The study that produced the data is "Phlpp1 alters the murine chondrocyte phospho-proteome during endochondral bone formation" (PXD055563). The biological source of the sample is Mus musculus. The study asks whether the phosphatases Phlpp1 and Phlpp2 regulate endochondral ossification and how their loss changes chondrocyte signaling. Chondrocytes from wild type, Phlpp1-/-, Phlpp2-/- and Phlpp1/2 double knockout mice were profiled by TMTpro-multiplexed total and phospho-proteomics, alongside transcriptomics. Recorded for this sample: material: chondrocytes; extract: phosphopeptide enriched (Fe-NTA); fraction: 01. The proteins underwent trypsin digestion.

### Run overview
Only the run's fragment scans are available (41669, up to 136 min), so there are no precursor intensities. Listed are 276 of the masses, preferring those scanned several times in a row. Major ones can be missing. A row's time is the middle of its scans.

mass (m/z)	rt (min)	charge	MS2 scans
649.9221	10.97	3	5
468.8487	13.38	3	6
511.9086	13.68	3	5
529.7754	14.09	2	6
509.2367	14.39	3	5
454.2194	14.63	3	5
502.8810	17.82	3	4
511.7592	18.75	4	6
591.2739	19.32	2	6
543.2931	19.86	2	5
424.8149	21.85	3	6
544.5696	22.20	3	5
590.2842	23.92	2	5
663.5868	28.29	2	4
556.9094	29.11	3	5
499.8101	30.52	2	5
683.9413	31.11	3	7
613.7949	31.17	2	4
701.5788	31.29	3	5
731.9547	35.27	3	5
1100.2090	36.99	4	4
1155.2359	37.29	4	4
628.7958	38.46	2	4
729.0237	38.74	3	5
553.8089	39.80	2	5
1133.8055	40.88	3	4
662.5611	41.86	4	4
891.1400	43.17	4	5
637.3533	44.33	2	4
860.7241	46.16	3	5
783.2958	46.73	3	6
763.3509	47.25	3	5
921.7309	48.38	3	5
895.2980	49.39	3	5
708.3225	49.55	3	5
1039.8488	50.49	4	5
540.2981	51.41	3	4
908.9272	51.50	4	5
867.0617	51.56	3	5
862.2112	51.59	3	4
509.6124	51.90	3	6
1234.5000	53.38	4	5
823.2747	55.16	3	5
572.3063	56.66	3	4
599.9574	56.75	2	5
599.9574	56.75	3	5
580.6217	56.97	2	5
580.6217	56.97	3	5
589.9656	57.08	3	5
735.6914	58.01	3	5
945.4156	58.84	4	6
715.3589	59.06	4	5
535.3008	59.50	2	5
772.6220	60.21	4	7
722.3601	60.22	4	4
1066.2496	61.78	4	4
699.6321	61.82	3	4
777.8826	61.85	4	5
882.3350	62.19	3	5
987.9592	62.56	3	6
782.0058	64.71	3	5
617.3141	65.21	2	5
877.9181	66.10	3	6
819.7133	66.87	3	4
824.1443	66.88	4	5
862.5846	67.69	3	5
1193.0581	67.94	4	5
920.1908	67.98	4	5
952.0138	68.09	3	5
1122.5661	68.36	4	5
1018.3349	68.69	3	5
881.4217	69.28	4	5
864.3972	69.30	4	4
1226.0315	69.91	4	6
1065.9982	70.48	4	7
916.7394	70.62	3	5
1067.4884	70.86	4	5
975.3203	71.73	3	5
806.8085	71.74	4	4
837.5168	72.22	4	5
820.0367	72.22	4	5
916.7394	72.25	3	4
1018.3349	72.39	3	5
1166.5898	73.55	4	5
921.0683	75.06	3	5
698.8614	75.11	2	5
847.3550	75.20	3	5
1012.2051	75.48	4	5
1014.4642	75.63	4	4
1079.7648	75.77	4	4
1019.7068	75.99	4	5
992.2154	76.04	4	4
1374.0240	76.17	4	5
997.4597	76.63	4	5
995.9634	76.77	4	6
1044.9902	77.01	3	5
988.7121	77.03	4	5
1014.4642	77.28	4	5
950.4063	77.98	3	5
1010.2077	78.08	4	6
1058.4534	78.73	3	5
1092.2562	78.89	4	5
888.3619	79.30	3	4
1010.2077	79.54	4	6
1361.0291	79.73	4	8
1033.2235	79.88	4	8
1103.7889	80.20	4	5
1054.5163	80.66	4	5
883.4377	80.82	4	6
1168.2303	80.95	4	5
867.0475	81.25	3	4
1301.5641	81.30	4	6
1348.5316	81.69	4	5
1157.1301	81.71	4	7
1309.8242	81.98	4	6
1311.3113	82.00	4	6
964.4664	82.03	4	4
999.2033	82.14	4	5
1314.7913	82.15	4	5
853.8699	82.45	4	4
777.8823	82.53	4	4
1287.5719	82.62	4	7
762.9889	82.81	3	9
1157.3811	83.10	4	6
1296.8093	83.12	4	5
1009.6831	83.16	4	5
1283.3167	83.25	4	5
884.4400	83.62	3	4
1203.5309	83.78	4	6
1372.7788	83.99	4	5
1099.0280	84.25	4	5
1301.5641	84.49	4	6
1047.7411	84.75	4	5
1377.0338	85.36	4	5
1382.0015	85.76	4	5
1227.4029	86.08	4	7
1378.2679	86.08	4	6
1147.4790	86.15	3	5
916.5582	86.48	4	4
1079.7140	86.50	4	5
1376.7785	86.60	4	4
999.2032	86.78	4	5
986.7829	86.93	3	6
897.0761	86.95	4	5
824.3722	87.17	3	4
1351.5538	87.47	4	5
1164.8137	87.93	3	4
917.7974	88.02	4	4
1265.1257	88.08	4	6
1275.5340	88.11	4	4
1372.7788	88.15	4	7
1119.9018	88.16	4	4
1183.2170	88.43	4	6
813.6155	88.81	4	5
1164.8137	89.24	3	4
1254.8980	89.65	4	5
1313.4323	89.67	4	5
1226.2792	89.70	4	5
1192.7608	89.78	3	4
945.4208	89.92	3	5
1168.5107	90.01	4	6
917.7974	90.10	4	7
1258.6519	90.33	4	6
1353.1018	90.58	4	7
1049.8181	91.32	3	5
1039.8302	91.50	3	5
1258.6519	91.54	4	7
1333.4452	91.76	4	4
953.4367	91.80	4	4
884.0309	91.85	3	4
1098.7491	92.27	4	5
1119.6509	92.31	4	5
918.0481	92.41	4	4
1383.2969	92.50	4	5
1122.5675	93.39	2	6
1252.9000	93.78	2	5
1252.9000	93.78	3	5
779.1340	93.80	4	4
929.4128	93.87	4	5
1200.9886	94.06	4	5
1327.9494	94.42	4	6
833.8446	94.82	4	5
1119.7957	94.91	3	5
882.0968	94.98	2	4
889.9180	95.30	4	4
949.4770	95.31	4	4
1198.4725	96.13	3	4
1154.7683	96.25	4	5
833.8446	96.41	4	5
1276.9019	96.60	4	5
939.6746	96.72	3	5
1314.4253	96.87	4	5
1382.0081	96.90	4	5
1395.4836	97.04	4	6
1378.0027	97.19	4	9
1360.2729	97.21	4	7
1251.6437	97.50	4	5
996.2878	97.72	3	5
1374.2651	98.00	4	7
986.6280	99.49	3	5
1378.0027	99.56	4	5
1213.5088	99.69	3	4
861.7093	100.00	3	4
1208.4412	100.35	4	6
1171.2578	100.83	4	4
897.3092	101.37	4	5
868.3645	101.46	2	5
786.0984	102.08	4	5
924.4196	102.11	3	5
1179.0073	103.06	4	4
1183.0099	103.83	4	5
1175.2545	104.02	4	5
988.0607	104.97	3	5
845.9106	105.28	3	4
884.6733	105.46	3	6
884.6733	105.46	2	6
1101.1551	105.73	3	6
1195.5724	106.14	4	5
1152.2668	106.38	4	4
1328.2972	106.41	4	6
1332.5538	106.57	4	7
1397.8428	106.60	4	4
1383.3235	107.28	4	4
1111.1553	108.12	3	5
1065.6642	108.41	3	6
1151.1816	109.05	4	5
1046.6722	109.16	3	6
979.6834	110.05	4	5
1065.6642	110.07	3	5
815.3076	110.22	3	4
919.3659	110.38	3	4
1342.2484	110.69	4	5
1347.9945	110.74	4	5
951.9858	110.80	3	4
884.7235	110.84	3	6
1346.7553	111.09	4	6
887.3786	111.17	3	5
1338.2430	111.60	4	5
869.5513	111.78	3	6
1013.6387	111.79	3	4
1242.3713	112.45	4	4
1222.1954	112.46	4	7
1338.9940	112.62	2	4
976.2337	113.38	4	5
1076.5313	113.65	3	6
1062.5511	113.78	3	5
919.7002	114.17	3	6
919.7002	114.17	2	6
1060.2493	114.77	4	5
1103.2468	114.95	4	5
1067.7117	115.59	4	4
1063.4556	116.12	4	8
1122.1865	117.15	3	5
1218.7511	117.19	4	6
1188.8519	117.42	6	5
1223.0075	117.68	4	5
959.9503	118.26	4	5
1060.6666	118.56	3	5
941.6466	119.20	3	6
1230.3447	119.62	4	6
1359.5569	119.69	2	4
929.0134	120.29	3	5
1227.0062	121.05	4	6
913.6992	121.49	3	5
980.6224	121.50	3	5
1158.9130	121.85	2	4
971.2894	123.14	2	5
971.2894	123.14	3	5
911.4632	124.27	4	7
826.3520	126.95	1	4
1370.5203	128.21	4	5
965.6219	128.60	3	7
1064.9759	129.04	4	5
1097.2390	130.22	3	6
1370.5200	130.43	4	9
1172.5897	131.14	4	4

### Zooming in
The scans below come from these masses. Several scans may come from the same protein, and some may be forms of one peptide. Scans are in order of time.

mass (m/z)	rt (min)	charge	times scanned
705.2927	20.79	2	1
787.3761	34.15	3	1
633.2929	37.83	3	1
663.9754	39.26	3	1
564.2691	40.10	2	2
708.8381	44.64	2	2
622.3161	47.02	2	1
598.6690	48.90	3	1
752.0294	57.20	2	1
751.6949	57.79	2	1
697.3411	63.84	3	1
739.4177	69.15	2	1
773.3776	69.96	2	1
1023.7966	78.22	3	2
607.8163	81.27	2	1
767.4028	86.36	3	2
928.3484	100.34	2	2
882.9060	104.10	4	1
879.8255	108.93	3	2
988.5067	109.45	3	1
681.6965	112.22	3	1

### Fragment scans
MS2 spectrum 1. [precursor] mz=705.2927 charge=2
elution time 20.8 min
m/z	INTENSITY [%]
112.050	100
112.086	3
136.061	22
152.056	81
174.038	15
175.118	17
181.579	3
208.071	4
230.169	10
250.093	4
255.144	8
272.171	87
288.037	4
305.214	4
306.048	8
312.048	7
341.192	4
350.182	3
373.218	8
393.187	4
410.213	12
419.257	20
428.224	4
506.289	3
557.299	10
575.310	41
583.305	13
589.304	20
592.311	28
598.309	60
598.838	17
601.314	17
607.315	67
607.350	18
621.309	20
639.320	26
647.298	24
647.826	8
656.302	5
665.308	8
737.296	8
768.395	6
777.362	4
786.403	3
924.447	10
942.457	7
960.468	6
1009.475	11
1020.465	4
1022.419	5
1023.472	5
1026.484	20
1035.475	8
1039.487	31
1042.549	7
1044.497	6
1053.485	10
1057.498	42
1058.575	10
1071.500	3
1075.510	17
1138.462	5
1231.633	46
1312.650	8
Peak assignments:
175.118,y1+
272.171,y2+
737.296,y6+
419.257,b1+
506.289,b2+
255.144,y2-NH3+
341.192,y3-H3PO4+
428.224,y4-H3PO4+
639.320,y6-H3PO4+
575.310,b3-H3PO4+
786.403,b5-H3PO4+
656.302,prec-H3PO4++
112.086,imm(R-NH3)
305.214,tag ion
Sequence: (+304.21)-NSS(+79.97)PNSS(+79.97)PR
Probability: 0.95

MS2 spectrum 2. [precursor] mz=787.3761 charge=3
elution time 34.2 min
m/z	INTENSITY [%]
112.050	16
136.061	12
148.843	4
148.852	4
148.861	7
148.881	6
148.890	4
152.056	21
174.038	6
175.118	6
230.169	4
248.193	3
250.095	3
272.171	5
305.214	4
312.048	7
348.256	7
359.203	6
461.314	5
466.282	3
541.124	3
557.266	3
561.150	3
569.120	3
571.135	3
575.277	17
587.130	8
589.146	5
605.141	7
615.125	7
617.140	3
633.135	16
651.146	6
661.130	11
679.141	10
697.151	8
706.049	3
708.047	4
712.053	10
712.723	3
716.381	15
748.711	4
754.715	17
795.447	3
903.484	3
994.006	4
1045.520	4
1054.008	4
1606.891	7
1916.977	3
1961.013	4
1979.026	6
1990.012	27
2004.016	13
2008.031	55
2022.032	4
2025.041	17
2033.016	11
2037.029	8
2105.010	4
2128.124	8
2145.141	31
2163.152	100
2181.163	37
Peak assignments:
175.118,y1+
272.171,y2+
359.203,y3+
575.277,y5+
461.314,b1+
557.266,y5-H2O+
754.715,prec-H3PO4+++
305.214,tag ion
Sequence: (+304.21)-RPS(+79.97)SSAS(+79.97)TK(+304.21)DSESPR
Probability: 0.10
Other candidates: (+304.21)-RPS(+79.97)SS(+79.97)ASTK(+304.21)DSESPR (prob. 0.10); (+304.21)-RPSS(+79.97)SAS(+79.97)TK(+304.21)DSESPR (prob. 0.10); (+304.21)-RPSS(+79.97)S(+79.97)ASTK(+304.21)DSESPR (prob. 0.10)
Localization is not certain.

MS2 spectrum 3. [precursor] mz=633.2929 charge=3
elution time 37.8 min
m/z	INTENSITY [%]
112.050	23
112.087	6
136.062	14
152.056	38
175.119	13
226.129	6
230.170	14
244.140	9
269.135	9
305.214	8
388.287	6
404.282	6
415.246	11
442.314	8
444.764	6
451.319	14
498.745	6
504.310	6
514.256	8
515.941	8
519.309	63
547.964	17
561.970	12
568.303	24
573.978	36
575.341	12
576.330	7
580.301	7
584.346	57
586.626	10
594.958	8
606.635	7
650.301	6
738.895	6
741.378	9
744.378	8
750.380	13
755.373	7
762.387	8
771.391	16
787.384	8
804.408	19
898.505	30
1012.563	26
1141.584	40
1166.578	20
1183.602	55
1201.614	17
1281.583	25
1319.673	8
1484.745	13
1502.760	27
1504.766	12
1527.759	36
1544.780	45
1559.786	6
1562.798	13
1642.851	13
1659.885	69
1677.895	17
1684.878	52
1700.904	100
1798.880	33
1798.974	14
Peak assignments:
175.119,y1+
404.282,b1+
519.309,b2+
576.330,b3+
415.246,b5++
498.745,b6++
244.140,y2-H3PO4+
804.408,y7-H3PO4+
1281.583,y11-H3PO4+
898.505,b6-H3PO4+
112.087,imm(R-NH3)
305.214,tag ion
Sequence: (+304.21)-VDGPRS(+79.97)PSYGRS(+79.97)R
Probability: 0.80
Other candidates: (+304.21)-VDGPRS(+79.97)PS(+79.97)YGRSR (prob. 0.15)
Localization is not certain.

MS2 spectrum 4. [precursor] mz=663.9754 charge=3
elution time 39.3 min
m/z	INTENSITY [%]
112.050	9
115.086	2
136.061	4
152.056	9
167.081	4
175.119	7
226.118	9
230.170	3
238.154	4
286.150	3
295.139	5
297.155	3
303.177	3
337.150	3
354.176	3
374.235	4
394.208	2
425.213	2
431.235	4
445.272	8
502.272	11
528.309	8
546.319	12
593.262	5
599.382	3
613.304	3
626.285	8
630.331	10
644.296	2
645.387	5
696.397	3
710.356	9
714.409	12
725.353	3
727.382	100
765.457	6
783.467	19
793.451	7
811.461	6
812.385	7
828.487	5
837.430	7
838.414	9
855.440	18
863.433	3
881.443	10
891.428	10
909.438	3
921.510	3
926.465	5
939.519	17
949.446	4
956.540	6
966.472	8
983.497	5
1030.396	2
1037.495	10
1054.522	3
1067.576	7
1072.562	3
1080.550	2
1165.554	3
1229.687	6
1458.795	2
Peak assignments:
175.119,y1+
303.177,y2+
431.235,y3+
502.272,y4+
630.331,y5+
727.382,y6+
855.440,y7+
983.497,y8+
1080.550,y9+
644.296,b3+
286.150,y2-NH3+
613.304,y5-NH3+
710.356,y6-NH3+
838.414,y7-NH3+
966.472,y8-NH3+
445.272,b2-H3PO4+
546.319,b3-H3PO4+
626.285,b3-H2O+
645.387,b4-H3PO4+
725.353,b4-H2O+
812.385,b5-H3PO4+
909.438,b6-H3PO4+
1037.495,b7-H3PO4+
1165.554,b8-H3PO4+
226.118,int PQ
297.155,int PQA
354.176,int PQQ
425.213,int QPQA
Sequence: (+304.21)-S(+79.97)ATVS(+79.97)PQQPQAQQR
Probability: 0.99

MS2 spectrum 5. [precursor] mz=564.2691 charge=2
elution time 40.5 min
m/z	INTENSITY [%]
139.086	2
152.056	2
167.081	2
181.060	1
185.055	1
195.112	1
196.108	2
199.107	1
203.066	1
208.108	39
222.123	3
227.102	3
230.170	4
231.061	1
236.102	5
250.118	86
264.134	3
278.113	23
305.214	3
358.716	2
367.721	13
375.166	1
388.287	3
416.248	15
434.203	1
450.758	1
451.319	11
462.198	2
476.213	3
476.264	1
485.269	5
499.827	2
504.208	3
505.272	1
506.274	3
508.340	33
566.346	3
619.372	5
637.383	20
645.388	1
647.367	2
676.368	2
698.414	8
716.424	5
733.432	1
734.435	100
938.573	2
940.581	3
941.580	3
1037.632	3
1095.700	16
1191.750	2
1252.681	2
Peak assignments:
451.319,y1+
508.340,y2+
637.383,y3+
734.435,y4+
367.721,y4++
416.248,y5++
619.372,y3-H2O+
716.424,y4-H2O+
358.716,y4-H2O++
450.758,y6-H3PO4++
195.112,int PP
199.107,int PE-CO
227.102,int PE
305.214,tag ion
Sequence: (+42.01)-SS(+79.97)PPEGK(+304.21)
Probability: 0.98

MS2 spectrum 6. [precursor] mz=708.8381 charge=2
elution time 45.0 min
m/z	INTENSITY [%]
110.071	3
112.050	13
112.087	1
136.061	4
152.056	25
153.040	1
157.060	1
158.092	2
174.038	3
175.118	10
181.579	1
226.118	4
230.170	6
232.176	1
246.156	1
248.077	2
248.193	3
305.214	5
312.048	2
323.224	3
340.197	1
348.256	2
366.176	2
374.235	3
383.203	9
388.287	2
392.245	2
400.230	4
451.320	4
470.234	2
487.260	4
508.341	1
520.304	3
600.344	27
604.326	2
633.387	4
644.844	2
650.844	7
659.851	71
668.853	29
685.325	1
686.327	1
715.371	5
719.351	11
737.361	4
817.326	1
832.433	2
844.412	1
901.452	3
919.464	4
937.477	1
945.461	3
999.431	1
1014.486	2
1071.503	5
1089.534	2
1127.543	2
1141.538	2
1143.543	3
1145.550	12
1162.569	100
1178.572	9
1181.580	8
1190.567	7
Peak assignments:
175.118,y1+
400.230,y3+
487.260,y4+
600.344,y5+
715.371,y6+
844.412,y7+
945.461,y8+
817.326,b4+
158.092,y1-NH3+
383.203,y3-NH3+
470.234,y4-NH3+
604.326,b3-H3PO4+
719.351,b4-H3PO4+
832.433,b5-H3PO4+
919.464,b6-H3PO4+
999.431,b6-H2O+
659.851,prec-H3PO4++
112.087,imm(R-NH3)
305.214,tag ion
Sequence: (+304.21)-S(+79.97)TEDLSPQR
Probability: 0.85
Other candidates: (+304.21)-ST(+79.97)EDLSPQR (prob. 0.15)
Localization is not certain.

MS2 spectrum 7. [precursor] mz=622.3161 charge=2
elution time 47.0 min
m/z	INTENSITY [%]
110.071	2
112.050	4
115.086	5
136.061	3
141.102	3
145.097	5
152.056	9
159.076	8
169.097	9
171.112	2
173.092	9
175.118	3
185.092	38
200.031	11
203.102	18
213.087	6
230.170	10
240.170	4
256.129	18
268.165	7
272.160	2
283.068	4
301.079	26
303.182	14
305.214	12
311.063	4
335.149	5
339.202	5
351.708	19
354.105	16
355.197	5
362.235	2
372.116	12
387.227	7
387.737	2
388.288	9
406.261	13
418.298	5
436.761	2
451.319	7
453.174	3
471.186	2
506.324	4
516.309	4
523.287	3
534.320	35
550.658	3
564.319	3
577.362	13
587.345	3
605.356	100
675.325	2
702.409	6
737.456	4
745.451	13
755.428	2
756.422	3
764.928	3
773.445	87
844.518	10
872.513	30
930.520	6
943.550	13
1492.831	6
Peak assignments:
200.031,y1+
301.079,y2+
372.116,y3+
471.186,y4+
406.261,b1+
534.320,b2+
605.356,b3+
702.409,b4+
773.445,b5+
872.513,b6+
943.550,b7+
203.102,y2-H3PO4+
283.068,y2-H2O+
354.105,y3-H2O+
453.174,y4-H2O+
516.309,b2-H2O+
587.345,b3-H2O+
756.422,b5-NH3+
506.324,a2+
577.362,a3+
745.451,a5+
844.518,a6+
141.102,int AP-CO
145.097,int AT-CO
169.097,int AP
171.112,int AV
173.092,int AT
268.165,int PAV
272.160,int VAT
339.202,int APAV
305.214,tag ion
Sequence: (+304.21)-TQAPAVATT(+79.97)
Probability: 0.90
Other candidates: (+304.21)-TQAPAVAT(+79.97)T (prob. 0.10)
Localization is not certain.

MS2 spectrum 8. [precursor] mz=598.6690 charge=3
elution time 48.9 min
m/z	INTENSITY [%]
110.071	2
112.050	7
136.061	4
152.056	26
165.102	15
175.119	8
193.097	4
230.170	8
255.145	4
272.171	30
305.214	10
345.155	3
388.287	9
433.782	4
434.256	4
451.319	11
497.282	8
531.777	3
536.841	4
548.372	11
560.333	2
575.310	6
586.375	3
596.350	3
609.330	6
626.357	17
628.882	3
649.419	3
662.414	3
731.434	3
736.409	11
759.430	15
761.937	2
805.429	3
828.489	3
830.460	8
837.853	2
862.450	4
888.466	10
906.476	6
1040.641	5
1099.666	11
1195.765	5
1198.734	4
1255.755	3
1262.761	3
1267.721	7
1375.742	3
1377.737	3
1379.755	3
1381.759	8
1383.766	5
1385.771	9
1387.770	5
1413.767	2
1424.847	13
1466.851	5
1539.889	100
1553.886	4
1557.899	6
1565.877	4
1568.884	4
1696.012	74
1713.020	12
Peak assignments:
175.119,y1+
272.171,y2+
434.256,b1+
433.782,b2++
628.882,b6++
255.145,y2-NH3+
497.282,y5-H3PO4+
596.350,y6-H3PO4+
830.460,y8-H3PO4+
1262.761,y9-H3PO4+
1424.847,b8-H3PO4+
110.071,imm(H)
305.214,tag ion
Sequence: (+304.21)-EK(+304.21)PHVGVS(+79.97)PR
Probability: 0.99

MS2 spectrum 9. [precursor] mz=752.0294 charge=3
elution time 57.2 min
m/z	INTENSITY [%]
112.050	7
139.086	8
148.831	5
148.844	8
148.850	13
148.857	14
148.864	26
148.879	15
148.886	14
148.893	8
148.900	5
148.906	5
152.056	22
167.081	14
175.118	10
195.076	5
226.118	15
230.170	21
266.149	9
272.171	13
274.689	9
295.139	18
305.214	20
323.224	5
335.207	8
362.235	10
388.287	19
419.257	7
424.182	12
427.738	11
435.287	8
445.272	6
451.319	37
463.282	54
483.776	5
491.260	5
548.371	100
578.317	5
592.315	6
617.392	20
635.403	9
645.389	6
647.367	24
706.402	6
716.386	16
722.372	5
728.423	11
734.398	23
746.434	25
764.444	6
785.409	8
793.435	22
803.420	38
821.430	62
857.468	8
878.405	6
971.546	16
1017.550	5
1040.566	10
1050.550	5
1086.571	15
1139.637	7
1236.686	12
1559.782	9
Peak assignments:
451.319,y1+
548.371,y2+
274.689,y2++
362.235,b1+
463.282,b2+
647.367,b4+
734.398,b5+
821.430,b6+
1017.550,b8+
617.392,y3-H3PO4+
746.434,y4-H3PO4+
971.546,y6-H3PO4+
445.272,b2-H2O+
716.386,b5-H2O+
803.420,b6-H2O+
1086.571,b9-H3PO4+
435.287,a2+
706.402,a5+
793.435,a6+
226.118,int PQ
305.214,tag ion
Sequence: (+304.21)-GTPSSSPVS(+79.97)PQES(+79.97)PK(+304.21) isolated at M+1
Probability: 0.99

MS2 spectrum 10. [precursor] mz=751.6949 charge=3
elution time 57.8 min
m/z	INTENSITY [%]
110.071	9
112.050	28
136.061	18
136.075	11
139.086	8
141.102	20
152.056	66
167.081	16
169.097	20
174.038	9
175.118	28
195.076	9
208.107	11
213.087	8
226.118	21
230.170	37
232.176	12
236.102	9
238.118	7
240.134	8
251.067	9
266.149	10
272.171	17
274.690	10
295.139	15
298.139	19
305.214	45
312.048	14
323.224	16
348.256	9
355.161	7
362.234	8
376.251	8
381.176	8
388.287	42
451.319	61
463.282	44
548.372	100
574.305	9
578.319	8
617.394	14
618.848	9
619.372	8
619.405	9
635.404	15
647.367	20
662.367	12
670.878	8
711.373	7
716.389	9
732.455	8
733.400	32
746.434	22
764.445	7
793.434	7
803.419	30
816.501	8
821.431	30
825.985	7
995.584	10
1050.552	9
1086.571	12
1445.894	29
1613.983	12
Peak assignments:
451.319,y1+
548.372,y2+
274.690,y2++
362.234,b1+
463.282,b2+
647.367,b4+
821.431,b6+
617.394,y3-H3PO4+
746.434,y4-H3PO4+
716.389,b5-H2O+
803.419,b6-H2O+
1086.571,b9-H3PO4+
619.372,a4+
793.434,a6+
355.161,int PQE
305.214,tag ion
Sequence: (+304.21)-GTPSSSPVS(+79.97)PQES(+79.97)PK(+304.21)
Probability: 0.65
Other candidates: (+304.21)-GTPSSS(+79.97)PVS(+79.97)PQESPK(+304.21) (prob. 0.20); (+304.21)-GTPSS(+79.97)SPVS(+79.97)PQESPK(+304.21) (prob. 0.05)
Localization is not certain.

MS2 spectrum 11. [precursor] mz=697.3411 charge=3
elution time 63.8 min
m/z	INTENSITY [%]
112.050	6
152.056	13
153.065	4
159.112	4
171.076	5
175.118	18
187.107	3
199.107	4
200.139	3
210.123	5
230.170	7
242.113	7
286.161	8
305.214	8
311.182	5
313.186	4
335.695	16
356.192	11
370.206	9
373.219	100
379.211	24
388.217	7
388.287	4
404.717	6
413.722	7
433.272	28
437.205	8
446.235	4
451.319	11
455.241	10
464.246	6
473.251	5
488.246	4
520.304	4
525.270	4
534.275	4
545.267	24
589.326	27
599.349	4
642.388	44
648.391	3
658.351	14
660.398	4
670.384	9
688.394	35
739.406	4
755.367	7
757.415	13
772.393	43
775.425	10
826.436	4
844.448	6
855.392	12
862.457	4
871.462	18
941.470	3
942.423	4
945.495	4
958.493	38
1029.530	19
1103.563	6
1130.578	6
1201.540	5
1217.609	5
Peak assignments:
175.118,y1+
373.219,y3+
488.246,y4+
545.267,y5+
658.351,y6+
772.393,y7+
871.462,y8+
958.493,y9+
1029.530,y10+
1130.578,y11+
1217.609,y12+
433.272,b1+
520.304,b2+
356.192,y3-NH3+
755.367,y7-NH3+
941.470,y9-NH3+
589.326,b3-H3PO4+
688.394,b4-H3PO4+
775.425,b5-H3PO4+
855.392,b5-H2O+
862.457,b6-H3PO4+
942.423,b6-H2O+
1201.540,b9-H2O+
159.112,int VS-CO
187.107,int VS
199.107,int PT
305.214,tag ion
Sequence: (+304.21)-QSS(+79.97)VSSTASVNLGDPTR
Probability: 0.95

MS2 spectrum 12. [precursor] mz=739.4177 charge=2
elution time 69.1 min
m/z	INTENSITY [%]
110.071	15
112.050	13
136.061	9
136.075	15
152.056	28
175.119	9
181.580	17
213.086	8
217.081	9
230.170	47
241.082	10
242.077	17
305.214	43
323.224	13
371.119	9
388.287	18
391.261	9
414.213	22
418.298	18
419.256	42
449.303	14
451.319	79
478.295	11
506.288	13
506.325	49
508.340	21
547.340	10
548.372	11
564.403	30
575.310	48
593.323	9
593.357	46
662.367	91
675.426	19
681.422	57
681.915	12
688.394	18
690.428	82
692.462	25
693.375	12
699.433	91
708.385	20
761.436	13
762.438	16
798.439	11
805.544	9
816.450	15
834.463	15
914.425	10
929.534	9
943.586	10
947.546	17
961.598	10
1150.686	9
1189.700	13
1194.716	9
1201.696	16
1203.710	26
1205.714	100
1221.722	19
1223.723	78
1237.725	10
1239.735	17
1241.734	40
Peak assignments:
451.319,y1+
564.403,y2+
692.462,y3+
805.544,y4+
419.256,b1+
506.288,b2+
914.425,b5+
961.598,y6-H3PO4+
575.310,b3-H3PO4+
688.394,b4-H3PO4+
816.450,b5-H3PO4+
929.534,b6-H3PO4+
391.261,a1+
478.295,a2+
690.428,prec-H3PO4++
305.214,tag ion
Sequence: (+304.21)-NSS(+79.97)IQLK(+304.21)
Probability: 0.98

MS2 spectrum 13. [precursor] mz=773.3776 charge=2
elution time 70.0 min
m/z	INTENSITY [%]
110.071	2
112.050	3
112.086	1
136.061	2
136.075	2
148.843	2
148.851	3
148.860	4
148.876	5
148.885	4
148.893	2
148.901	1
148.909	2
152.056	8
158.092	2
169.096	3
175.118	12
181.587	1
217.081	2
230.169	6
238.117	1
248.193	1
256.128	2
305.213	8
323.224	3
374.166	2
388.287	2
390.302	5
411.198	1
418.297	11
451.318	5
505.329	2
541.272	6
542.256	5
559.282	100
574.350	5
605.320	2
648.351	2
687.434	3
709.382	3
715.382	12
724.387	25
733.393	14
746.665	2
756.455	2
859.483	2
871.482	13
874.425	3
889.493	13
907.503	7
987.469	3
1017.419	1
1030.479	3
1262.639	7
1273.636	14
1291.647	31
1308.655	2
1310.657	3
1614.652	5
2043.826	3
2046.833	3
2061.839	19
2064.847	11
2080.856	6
Peak assignments:
175.118,y1+
559.282,y5+
874.425,y8+
418.297,b1+
505.329,b2+
987.469,b6+
158.092,y1-NH3+
374.166,y3-NH3+
541.272,y5-H2O+
542.256,y5-NH3+
1030.479,y10-H3PO4+
574.350,b3-H3PO4+
687.434,b4-H3PO4+
889.493,b6-H3PO4+
390.302,a1+
724.387,prec-H3PO4++
169.096,int PA
217.081,int SE
238.117,int PAS-H2O
256.128,int PAS
112.086,imm(R-NH3)
305.213,tag ion
Sequence: (+304.21)-LSS(+79.97)LSDPASER
Probability: 0.98

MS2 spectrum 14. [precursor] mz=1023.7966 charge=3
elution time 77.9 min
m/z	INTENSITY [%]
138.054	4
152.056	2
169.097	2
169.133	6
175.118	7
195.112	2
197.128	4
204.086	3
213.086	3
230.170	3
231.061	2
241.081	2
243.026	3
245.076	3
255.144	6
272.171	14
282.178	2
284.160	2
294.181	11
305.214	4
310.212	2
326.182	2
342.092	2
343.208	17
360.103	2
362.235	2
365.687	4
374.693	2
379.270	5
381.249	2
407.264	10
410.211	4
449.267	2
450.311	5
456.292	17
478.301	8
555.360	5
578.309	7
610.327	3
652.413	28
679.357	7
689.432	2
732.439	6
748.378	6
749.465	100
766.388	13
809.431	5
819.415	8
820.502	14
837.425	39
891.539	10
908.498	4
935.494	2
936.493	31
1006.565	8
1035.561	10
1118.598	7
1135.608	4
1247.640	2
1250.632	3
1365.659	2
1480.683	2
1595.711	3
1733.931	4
Peak assignments:
175.118,y1+
272.171,y2+
343.208,y3+
456.292,y4+
555.360,y5+
652.413,y6+
749.465,y7+
820.502,y8+
891.539,y9+
1006.565,y10+
1135.608,y11+
1250.632,y12+
1365.659,y13+
1480.683,y14+
1595.711,y15+
362.235,b1+
449.267,b2+
578.309,b3+
679.357,b4+
766.388,b5+
837.425,b6+
936.493,b7+
1035.561,b8+
255.144,y2-NH3+
326.182,y3-NH3+
732.439,y7-NH3+
748.378,b5-H2O+
819.415,b6-H2O+
1118.598,b9-H3PO4+
1247.640,b10-H3PO4+
809.431,a6+
908.498,a7+
169.097,int AP
169.133,int PV-CO
195.112,int PP
197.128,int PV
231.061,int DD
245.076,int ED
282.178,int IAP
294.181,int PPV
310.212,int PVI
342.092,int EDD-H2O
360.103,int EDD
381.249,int PVIA
407.264,int PPVI
478.301,int PPVIA
305.214,tag ion
Sequence: (+304.21)-GSETSAVVT(+79.97)EEDDDDEDAAPPVIAPR
Probability: 0.99

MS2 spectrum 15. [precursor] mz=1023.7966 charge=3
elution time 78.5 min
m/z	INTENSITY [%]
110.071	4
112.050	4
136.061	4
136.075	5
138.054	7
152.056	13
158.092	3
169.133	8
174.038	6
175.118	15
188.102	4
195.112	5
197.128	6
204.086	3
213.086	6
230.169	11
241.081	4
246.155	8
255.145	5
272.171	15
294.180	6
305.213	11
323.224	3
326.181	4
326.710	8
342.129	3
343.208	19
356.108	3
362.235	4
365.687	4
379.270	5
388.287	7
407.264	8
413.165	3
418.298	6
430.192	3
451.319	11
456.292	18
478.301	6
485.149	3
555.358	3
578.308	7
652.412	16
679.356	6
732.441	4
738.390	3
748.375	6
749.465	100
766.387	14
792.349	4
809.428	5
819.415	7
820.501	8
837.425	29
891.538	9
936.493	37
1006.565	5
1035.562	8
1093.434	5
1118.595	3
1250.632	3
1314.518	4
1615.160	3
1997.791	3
The same precursor as scan 14. Recurring here: that scan's y4+, y5+, y6+, y7+, y8+, y9+, y10+ and y12+.
Peak assignments:
175.118,y1+
272.171,y2+
343.208,y3+
456.292,y4+
555.358,y5+
652.412,y6+
326.710,y6++
749.465,y7+
820.501,y8+
891.538,y9+
1006.565,y10+
1250.632,y12+
362.235,b1+
578.308,b3+
679.356,b4+
766.387,b5+
837.425,b6+
936.493,b7+
1035.562,b8+
158.092,y1-NH3+
255.145,y2-NH3+
326.181,y3-NH3+
732.441,y7-NH3+
748.375,b5-H2O+
819.415,b6-H2O+
1118.595,b9-H3PO4+
738.390,a5+
809.428,a6+
169.133,int PV-CO
195.112,int PP
197.128,int PV
294.180,int PPV
407.264,int PPVI
478.301,int PPVIA
305.213,tag ion
Sequence: (+304.21)-GSETSAVVT(+79.97)EEDDDDEDAAPPVIAPR
Probability: 0.99

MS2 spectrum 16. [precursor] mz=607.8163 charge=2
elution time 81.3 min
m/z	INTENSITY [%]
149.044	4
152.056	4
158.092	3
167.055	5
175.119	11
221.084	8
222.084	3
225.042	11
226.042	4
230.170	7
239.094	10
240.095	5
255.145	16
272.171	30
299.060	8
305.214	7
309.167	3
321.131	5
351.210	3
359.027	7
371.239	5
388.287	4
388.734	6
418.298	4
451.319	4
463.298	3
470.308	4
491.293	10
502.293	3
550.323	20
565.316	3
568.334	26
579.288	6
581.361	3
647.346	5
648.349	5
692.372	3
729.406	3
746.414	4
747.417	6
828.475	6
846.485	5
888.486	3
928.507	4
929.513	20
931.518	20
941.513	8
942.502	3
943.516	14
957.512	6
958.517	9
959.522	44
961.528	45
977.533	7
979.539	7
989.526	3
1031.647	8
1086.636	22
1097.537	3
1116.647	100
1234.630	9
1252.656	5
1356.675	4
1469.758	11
Peak assignments:
175.119,y1+
272.171,y2+
371.239,y3+
470.308,y4+
491.293,b1+
158.092,y1-NH3+
255.145,y2-NH3+
647.346,b3-H3PO4+
746.414,b4-H3PO4+
463.298,a1+
305.214,tag ion
Sequence: (+304.21)-WSS(+79.97)VVPR
Probability: 0.55
Other candidates: (+304.21)-WS(+79.97)SVVPR (prob. 0.40)
Localization is not certain.

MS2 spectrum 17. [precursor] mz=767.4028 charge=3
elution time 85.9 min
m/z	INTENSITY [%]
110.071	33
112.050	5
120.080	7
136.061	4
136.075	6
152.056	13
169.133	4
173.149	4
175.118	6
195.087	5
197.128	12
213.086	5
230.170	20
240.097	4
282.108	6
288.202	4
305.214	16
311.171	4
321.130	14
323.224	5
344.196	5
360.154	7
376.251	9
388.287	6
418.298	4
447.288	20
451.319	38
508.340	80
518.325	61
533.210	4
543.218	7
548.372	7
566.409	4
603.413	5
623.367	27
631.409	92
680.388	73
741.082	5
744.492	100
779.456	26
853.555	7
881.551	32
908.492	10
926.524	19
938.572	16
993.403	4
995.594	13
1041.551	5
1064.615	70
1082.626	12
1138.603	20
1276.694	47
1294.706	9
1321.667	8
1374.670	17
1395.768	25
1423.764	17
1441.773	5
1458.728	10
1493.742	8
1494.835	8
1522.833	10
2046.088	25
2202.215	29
Peak assignments:
451.319,y1+
508.340,y2+
623.367,y3+
680.388,y4+
779.456,y5+
926.524,y6+
1041.551,y7+
1138.603,y8+
376.251,b1+
447.288,b2+
518.325,b3+
631.409,b4+
744.492,b5+
881.551,b6+
938.572,b7+
995.594,b8+
1374.670,b11+
1321.667,y11-H3PO4+
1458.728,y12-H3PO4+
1064.615,b9-H3PO4+
1276.694,b11-H3PO4+
1423.764,b12-H3PO4+
1522.833,b13-H3PO4+
603.413,a4+
853.555,a6+
195.087,int HG
213.086,int PD
360.154,int PDF
110.071,imm(H)
120.080,imm(F)
305.214,tag ion
Sequence: (+304.21)-AAAILHGGS(+79.97)PDFVGN(+0.98)GK(+304.21)
Probability: 0.90

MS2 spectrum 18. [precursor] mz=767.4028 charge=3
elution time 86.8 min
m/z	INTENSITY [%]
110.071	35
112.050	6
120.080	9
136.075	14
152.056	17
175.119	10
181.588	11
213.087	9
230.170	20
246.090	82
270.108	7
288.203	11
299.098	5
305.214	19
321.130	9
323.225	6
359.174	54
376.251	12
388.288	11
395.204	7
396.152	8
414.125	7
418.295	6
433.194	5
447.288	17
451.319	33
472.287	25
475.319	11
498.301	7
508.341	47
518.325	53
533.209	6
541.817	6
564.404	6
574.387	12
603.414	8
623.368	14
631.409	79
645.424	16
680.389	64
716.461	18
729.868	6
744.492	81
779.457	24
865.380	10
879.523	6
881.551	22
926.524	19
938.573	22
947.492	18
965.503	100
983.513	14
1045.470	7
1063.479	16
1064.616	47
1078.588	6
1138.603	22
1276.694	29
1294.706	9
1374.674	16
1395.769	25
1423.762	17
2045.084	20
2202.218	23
Same precursor as scan 17. Recurring here: that scan's b11+, y1+, y2+, y3+, y4+, y5+, y6+ and y8+.
Peak assignments:
451.319,y1+
508.341,y2+
623.368,y3+
680.389,y4+
779.457,y5+
926.524,y6+
1138.603,y8+
376.251,b1+
447.288,b2+
518.325,b3+
631.409,b4+
744.492,b5+
881.551,b6+
938.573,b7+
498.301,b8++
1374.674,b11+
729.868,y12-H3PO4++
1064.616,b9-H3PO4+
1276.694,b11-H3PO4+
1423.762,b12-H3PO4+
603.414,a4+
213.087,int PD
110.071,imm(H)
120.080,imm(F)
305.214,tag ion
Sequence: (+304.21)-AAAILHGGS(+79.97)PDFVGN(+0.98)GK(+304.21)
Probability: 0.90

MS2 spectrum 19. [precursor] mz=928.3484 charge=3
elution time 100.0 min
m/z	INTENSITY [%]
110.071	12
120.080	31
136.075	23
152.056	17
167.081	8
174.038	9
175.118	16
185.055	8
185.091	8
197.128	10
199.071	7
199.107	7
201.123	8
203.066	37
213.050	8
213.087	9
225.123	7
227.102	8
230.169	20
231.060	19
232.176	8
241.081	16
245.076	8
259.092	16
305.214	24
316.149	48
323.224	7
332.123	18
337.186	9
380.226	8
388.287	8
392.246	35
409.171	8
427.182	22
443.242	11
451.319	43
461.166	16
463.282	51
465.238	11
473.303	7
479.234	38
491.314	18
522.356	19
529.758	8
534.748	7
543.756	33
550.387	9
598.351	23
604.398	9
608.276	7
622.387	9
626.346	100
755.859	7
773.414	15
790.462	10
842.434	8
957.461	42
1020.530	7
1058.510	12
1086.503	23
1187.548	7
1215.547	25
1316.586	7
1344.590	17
Peak assignments: -
Sequence: no peptide assigned

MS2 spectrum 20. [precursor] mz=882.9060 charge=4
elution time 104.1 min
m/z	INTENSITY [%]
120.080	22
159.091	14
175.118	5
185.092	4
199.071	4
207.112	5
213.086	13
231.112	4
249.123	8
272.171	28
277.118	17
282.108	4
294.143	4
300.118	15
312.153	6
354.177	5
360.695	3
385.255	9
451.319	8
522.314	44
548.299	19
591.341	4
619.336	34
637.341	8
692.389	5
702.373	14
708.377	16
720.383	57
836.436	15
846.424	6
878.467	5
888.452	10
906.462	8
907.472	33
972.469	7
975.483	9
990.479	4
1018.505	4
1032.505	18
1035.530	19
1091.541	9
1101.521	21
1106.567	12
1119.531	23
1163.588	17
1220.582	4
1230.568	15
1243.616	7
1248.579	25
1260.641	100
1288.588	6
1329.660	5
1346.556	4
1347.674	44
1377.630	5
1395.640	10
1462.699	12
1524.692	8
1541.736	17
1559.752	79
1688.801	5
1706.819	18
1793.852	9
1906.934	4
Peak assignments:
175.118,y1+
272.171,y2+
385.255,y3+
522.314,y4+
637.341,y5+
708.377,y6+
836.436,y7+
907.472,y8+
1035.530,y9+
1106.567,y10+
1163.588,y11+
1260.641,y12+
1347.674,y13+
1462.699,y14+
1559.752,y15+
1706.819,y16+
1793.852,y17+
1906.934,y18+
548.299,b3+
619.336,b4+
720.383,b5+
906.462,b6+
1346.556,b10+
1243.616,y12-NH3+
1329.660,y13-H2O+
1541.736,y15-H2O+
1688.801,y16-H2O+
702.373,b5-H2O+
888.452,b6-H2O+
975.483,b7-H3PO4+
1032.505,b8-H3PO4+
1119.531,b9-H3PO4+
1248.579,b10-H3PO4+
1395.640,b11-H3PO4+
1524.692,b12-H3PO4+
591.341,a4+
692.389,a5+
878.467,a6+
185.092,int SP
213.086,int PD
249.123,int EF-CO
277.118,int EF
282.108,int PDS-H2O
300.118,int PDS
354.177,int PGAQ
120.080,imm(F)
159.091,imm(W)
Sequence: (+304.21)-GGEATWS(+79.97)GSEFEISFPDSPGAQAQADHLPR
Probability: 0.55
Other candidates: (+304.21)-GGEATWSGS(+79.97)EFEISFPDSPGAQAQADHLPR (prob. 0.45)
Localization is not certain.

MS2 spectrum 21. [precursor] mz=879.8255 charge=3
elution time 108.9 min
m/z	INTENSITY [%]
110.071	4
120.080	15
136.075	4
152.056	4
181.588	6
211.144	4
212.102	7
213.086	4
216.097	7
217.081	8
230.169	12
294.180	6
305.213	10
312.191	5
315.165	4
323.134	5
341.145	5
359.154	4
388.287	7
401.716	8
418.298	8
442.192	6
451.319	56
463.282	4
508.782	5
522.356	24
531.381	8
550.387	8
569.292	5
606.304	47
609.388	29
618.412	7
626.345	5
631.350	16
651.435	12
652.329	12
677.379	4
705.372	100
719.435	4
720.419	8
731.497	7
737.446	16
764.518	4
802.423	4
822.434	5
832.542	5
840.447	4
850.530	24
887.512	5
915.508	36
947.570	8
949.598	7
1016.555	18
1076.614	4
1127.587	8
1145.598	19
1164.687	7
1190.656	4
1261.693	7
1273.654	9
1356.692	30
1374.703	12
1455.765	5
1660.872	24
Peak assignments:
451.319,y1+
522.356,y2+
609.388,y3+
737.446,y4+
850.530,y5+
949.598,y6+
1164.687,y8+
606.304,b3+
705.372,b4+
802.423,b5+
915.508,b6+
1016.555,b7+
1145.598,b8+
1273.654,b9+
1374.703,b10+
719.435,y4-H2O+
720.419,y4-NH3+
1127.587,b8-H2O+
1356.692,b10-H2O+
1455.765,b11-H2O+
463.282,a2+
677.379,a4+
887.512,a6+
211.144,int PL
216.097,int SQ
294.180,int PLT-H2O
312.191,int PLT
315.165,int VSQ
341.145,int TEQ-H2O
359.154,int TEQ
569.292,int PLTEQ
305.213,tag ion
Sequence: (+304.21)-GEDVPLTEQTVSQVLQSAK(+304.21)
Probability: 0.99

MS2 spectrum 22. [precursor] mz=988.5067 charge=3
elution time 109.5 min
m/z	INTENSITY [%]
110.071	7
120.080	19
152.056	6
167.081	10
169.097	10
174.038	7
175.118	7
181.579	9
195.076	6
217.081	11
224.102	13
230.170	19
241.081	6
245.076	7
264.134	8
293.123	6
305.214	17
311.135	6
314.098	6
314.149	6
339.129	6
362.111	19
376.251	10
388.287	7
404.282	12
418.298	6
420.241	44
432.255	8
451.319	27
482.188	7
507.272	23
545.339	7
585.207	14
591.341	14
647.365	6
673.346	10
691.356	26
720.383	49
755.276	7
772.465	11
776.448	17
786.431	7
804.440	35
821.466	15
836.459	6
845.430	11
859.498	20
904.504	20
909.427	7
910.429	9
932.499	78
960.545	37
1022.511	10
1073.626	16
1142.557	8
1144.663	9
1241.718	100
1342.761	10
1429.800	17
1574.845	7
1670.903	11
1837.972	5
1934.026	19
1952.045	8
Peak assignments:
175.118,y1+
432.255,y4+
545.339,y5+
772.465,y8+
859.498,y9+
960.545,y10+
1073.626,y11+
1144.663,y12+
1241.718,y13+
1342.761,y14+
1429.800,y15+
1670.903,y18+
1952.045,y21+
420.241,b1+
1837.972,y20-NH3+
1934.026,y21-H2O+
673.346,b4-H3PO4+
786.431,b5-H3PO4+
305.214,tag ion
Sequence: (+304.21)-N(+0.98)S(+79.97)PSLQPPSPGSSTPALTSGGILGLSR
Probability: 0.90

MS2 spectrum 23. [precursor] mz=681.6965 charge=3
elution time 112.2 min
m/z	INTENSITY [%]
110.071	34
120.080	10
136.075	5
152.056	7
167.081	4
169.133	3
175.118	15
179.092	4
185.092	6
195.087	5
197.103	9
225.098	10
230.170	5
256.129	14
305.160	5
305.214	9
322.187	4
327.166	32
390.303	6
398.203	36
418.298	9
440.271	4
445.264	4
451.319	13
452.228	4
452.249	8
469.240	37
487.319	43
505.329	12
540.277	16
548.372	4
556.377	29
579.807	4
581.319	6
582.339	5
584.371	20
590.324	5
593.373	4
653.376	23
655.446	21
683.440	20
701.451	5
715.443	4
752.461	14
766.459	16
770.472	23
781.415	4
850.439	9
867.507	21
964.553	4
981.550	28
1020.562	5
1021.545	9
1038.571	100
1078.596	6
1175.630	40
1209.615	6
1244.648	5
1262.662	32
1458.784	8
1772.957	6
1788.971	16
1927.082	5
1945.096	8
Peak assignments:
175.118,y1+
322.187,y2+
582.339,y4+
653.376,y5+
766.459,y6+
867.507,y7+
981.550,y8+
1038.571,y9+
1175.630,y10+
1262.662,y11+
1458.784,y13+
418.298,b1+
781.415,b4+
305.160,y2-NH3+
452.228,y3-NH3+
1020.562,y9-H2O+
1021.545,y9-NH3+
579.807,y10-NH3++
1244.648,y11-H2O+
487.319,b2-H3PO4+
584.371,b3-H3PO4+
683.440,b4-H3PO4+
770.472,b5-H3PO4+
850.439,b5-H2O+
964.553,b7-H3PO4+
1078.596,b8-H3PO4+
590.324,b9-H3PO4++
390.303,a1+
195.087,int HG
197.103,int SH-CO
225.098,int SH
110.071,imm(H)
120.080,imm(F)
305.214,tag ion
Sequence: (+304.21)-LS(+79.97)PVSHGNTIALFFR
Probability: 0.99

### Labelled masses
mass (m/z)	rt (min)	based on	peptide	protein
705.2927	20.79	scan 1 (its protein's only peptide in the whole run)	(+304.21)-NSS(+79.97)PNSS(+79.97)PR	Usp32 (rests on one peptide)
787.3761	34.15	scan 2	(+304.21)-RPS(+79.97)SSAS(+79.97)TK(+304.21)DSESPR (only a guess)	a variant or close relative of Sorbs1, if the peptide is right
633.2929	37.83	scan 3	(+304.21)-VDGPRS(+79.97)PSYGRS(+79.97)R (site uncertain)	Srsf1
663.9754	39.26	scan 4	(+304.21)-S(+79.97)ATVS(+79.97)PQQPQAQQR	Sorbs1
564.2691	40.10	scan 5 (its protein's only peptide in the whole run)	(+42.01)-SS(+79.97)PPEGK(+304.21)	Dap (rests on one peptide)
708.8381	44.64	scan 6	(+304.21)-S(+79.97)TEDLSPQR (site uncertain)	Erbin
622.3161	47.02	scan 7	(+304.21)-TQAPAVATT(+79.97) (site uncertain)	Rps2
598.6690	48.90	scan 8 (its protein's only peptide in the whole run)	(+304.21)-EK(+304.21)PHVGVS(+79.97)PR	Rsbn1 (rests on one peptide)
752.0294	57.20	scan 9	(+304.21)-GTPSSSPVS(+79.97)PQES(+79.97)PK(+304.21) isolated at M+1	Sorbs1
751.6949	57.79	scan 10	(+304.21)-GTPSSSPVS(+79.97)PQES(+79.97)PK(+304.21) (site uncertain)	Sorbs1
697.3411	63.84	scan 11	(+304.21)-QSS(+79.97)VSSTASVNLGDPTR	Erbin
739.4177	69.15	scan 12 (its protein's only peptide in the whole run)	(+304.21)-NSS(+79.97)IQLK(+304.21)	Heatr5a (rests on one peptide)
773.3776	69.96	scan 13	(+304.21)-LSS(+79.97)LSDPASER	a variant or close relative of Sorbs1
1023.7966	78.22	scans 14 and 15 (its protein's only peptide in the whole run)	(+304.21)-GSETSAVVT(+79.97)EEDDDDEDAAPPVIAPR	Pak2 (rests on one peptide)
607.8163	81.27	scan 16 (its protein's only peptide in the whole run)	(+304.21)-WSS(+79.97)VVPR (site uncertain)	Trpv4 (rests on one peptide)
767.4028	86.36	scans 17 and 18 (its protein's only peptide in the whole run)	(+304.21)-AAAILHGGS(+79.97)PDFVGN(+0.98)GK(+304.21)	Eif2ak4 (rests on one peptide)
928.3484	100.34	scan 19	no label	-
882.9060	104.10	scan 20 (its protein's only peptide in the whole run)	(+304.21)-GGEATWS(+79.97)GSEFEISFPDSPGAQAQADHLPR (site uncertain)	Gorasp1 (rests on one peptide)
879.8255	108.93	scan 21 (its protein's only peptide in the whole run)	(+304.21)-GEDVPLTEQTVSQVLQSAK(+304.21)	Copz1 (rests on one peptide)
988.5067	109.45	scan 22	(+304.21)-N(+0.98)S(+79.97)PSLQPPSPGSSTPALTSGGILGLSR	Arhgef40
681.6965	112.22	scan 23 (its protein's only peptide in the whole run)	(+304.21)-LS(+79.97)PVSHGNTIALFFR	Tcf25 (rests on one peptide)

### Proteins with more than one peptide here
- Scans 4, 9, 10 and 13: 3 peptides of Sorbin and SH3 domain-containing protein 1 (Sorbs1, Q62417) or of its close relatives. Scan 2 may belong here too.
- Scans 6 and 11: 2 peptides of Erbin (Erbin, Q80TH2). These scans cover residues 849-857 and 1075-1091 of its 1402 residues.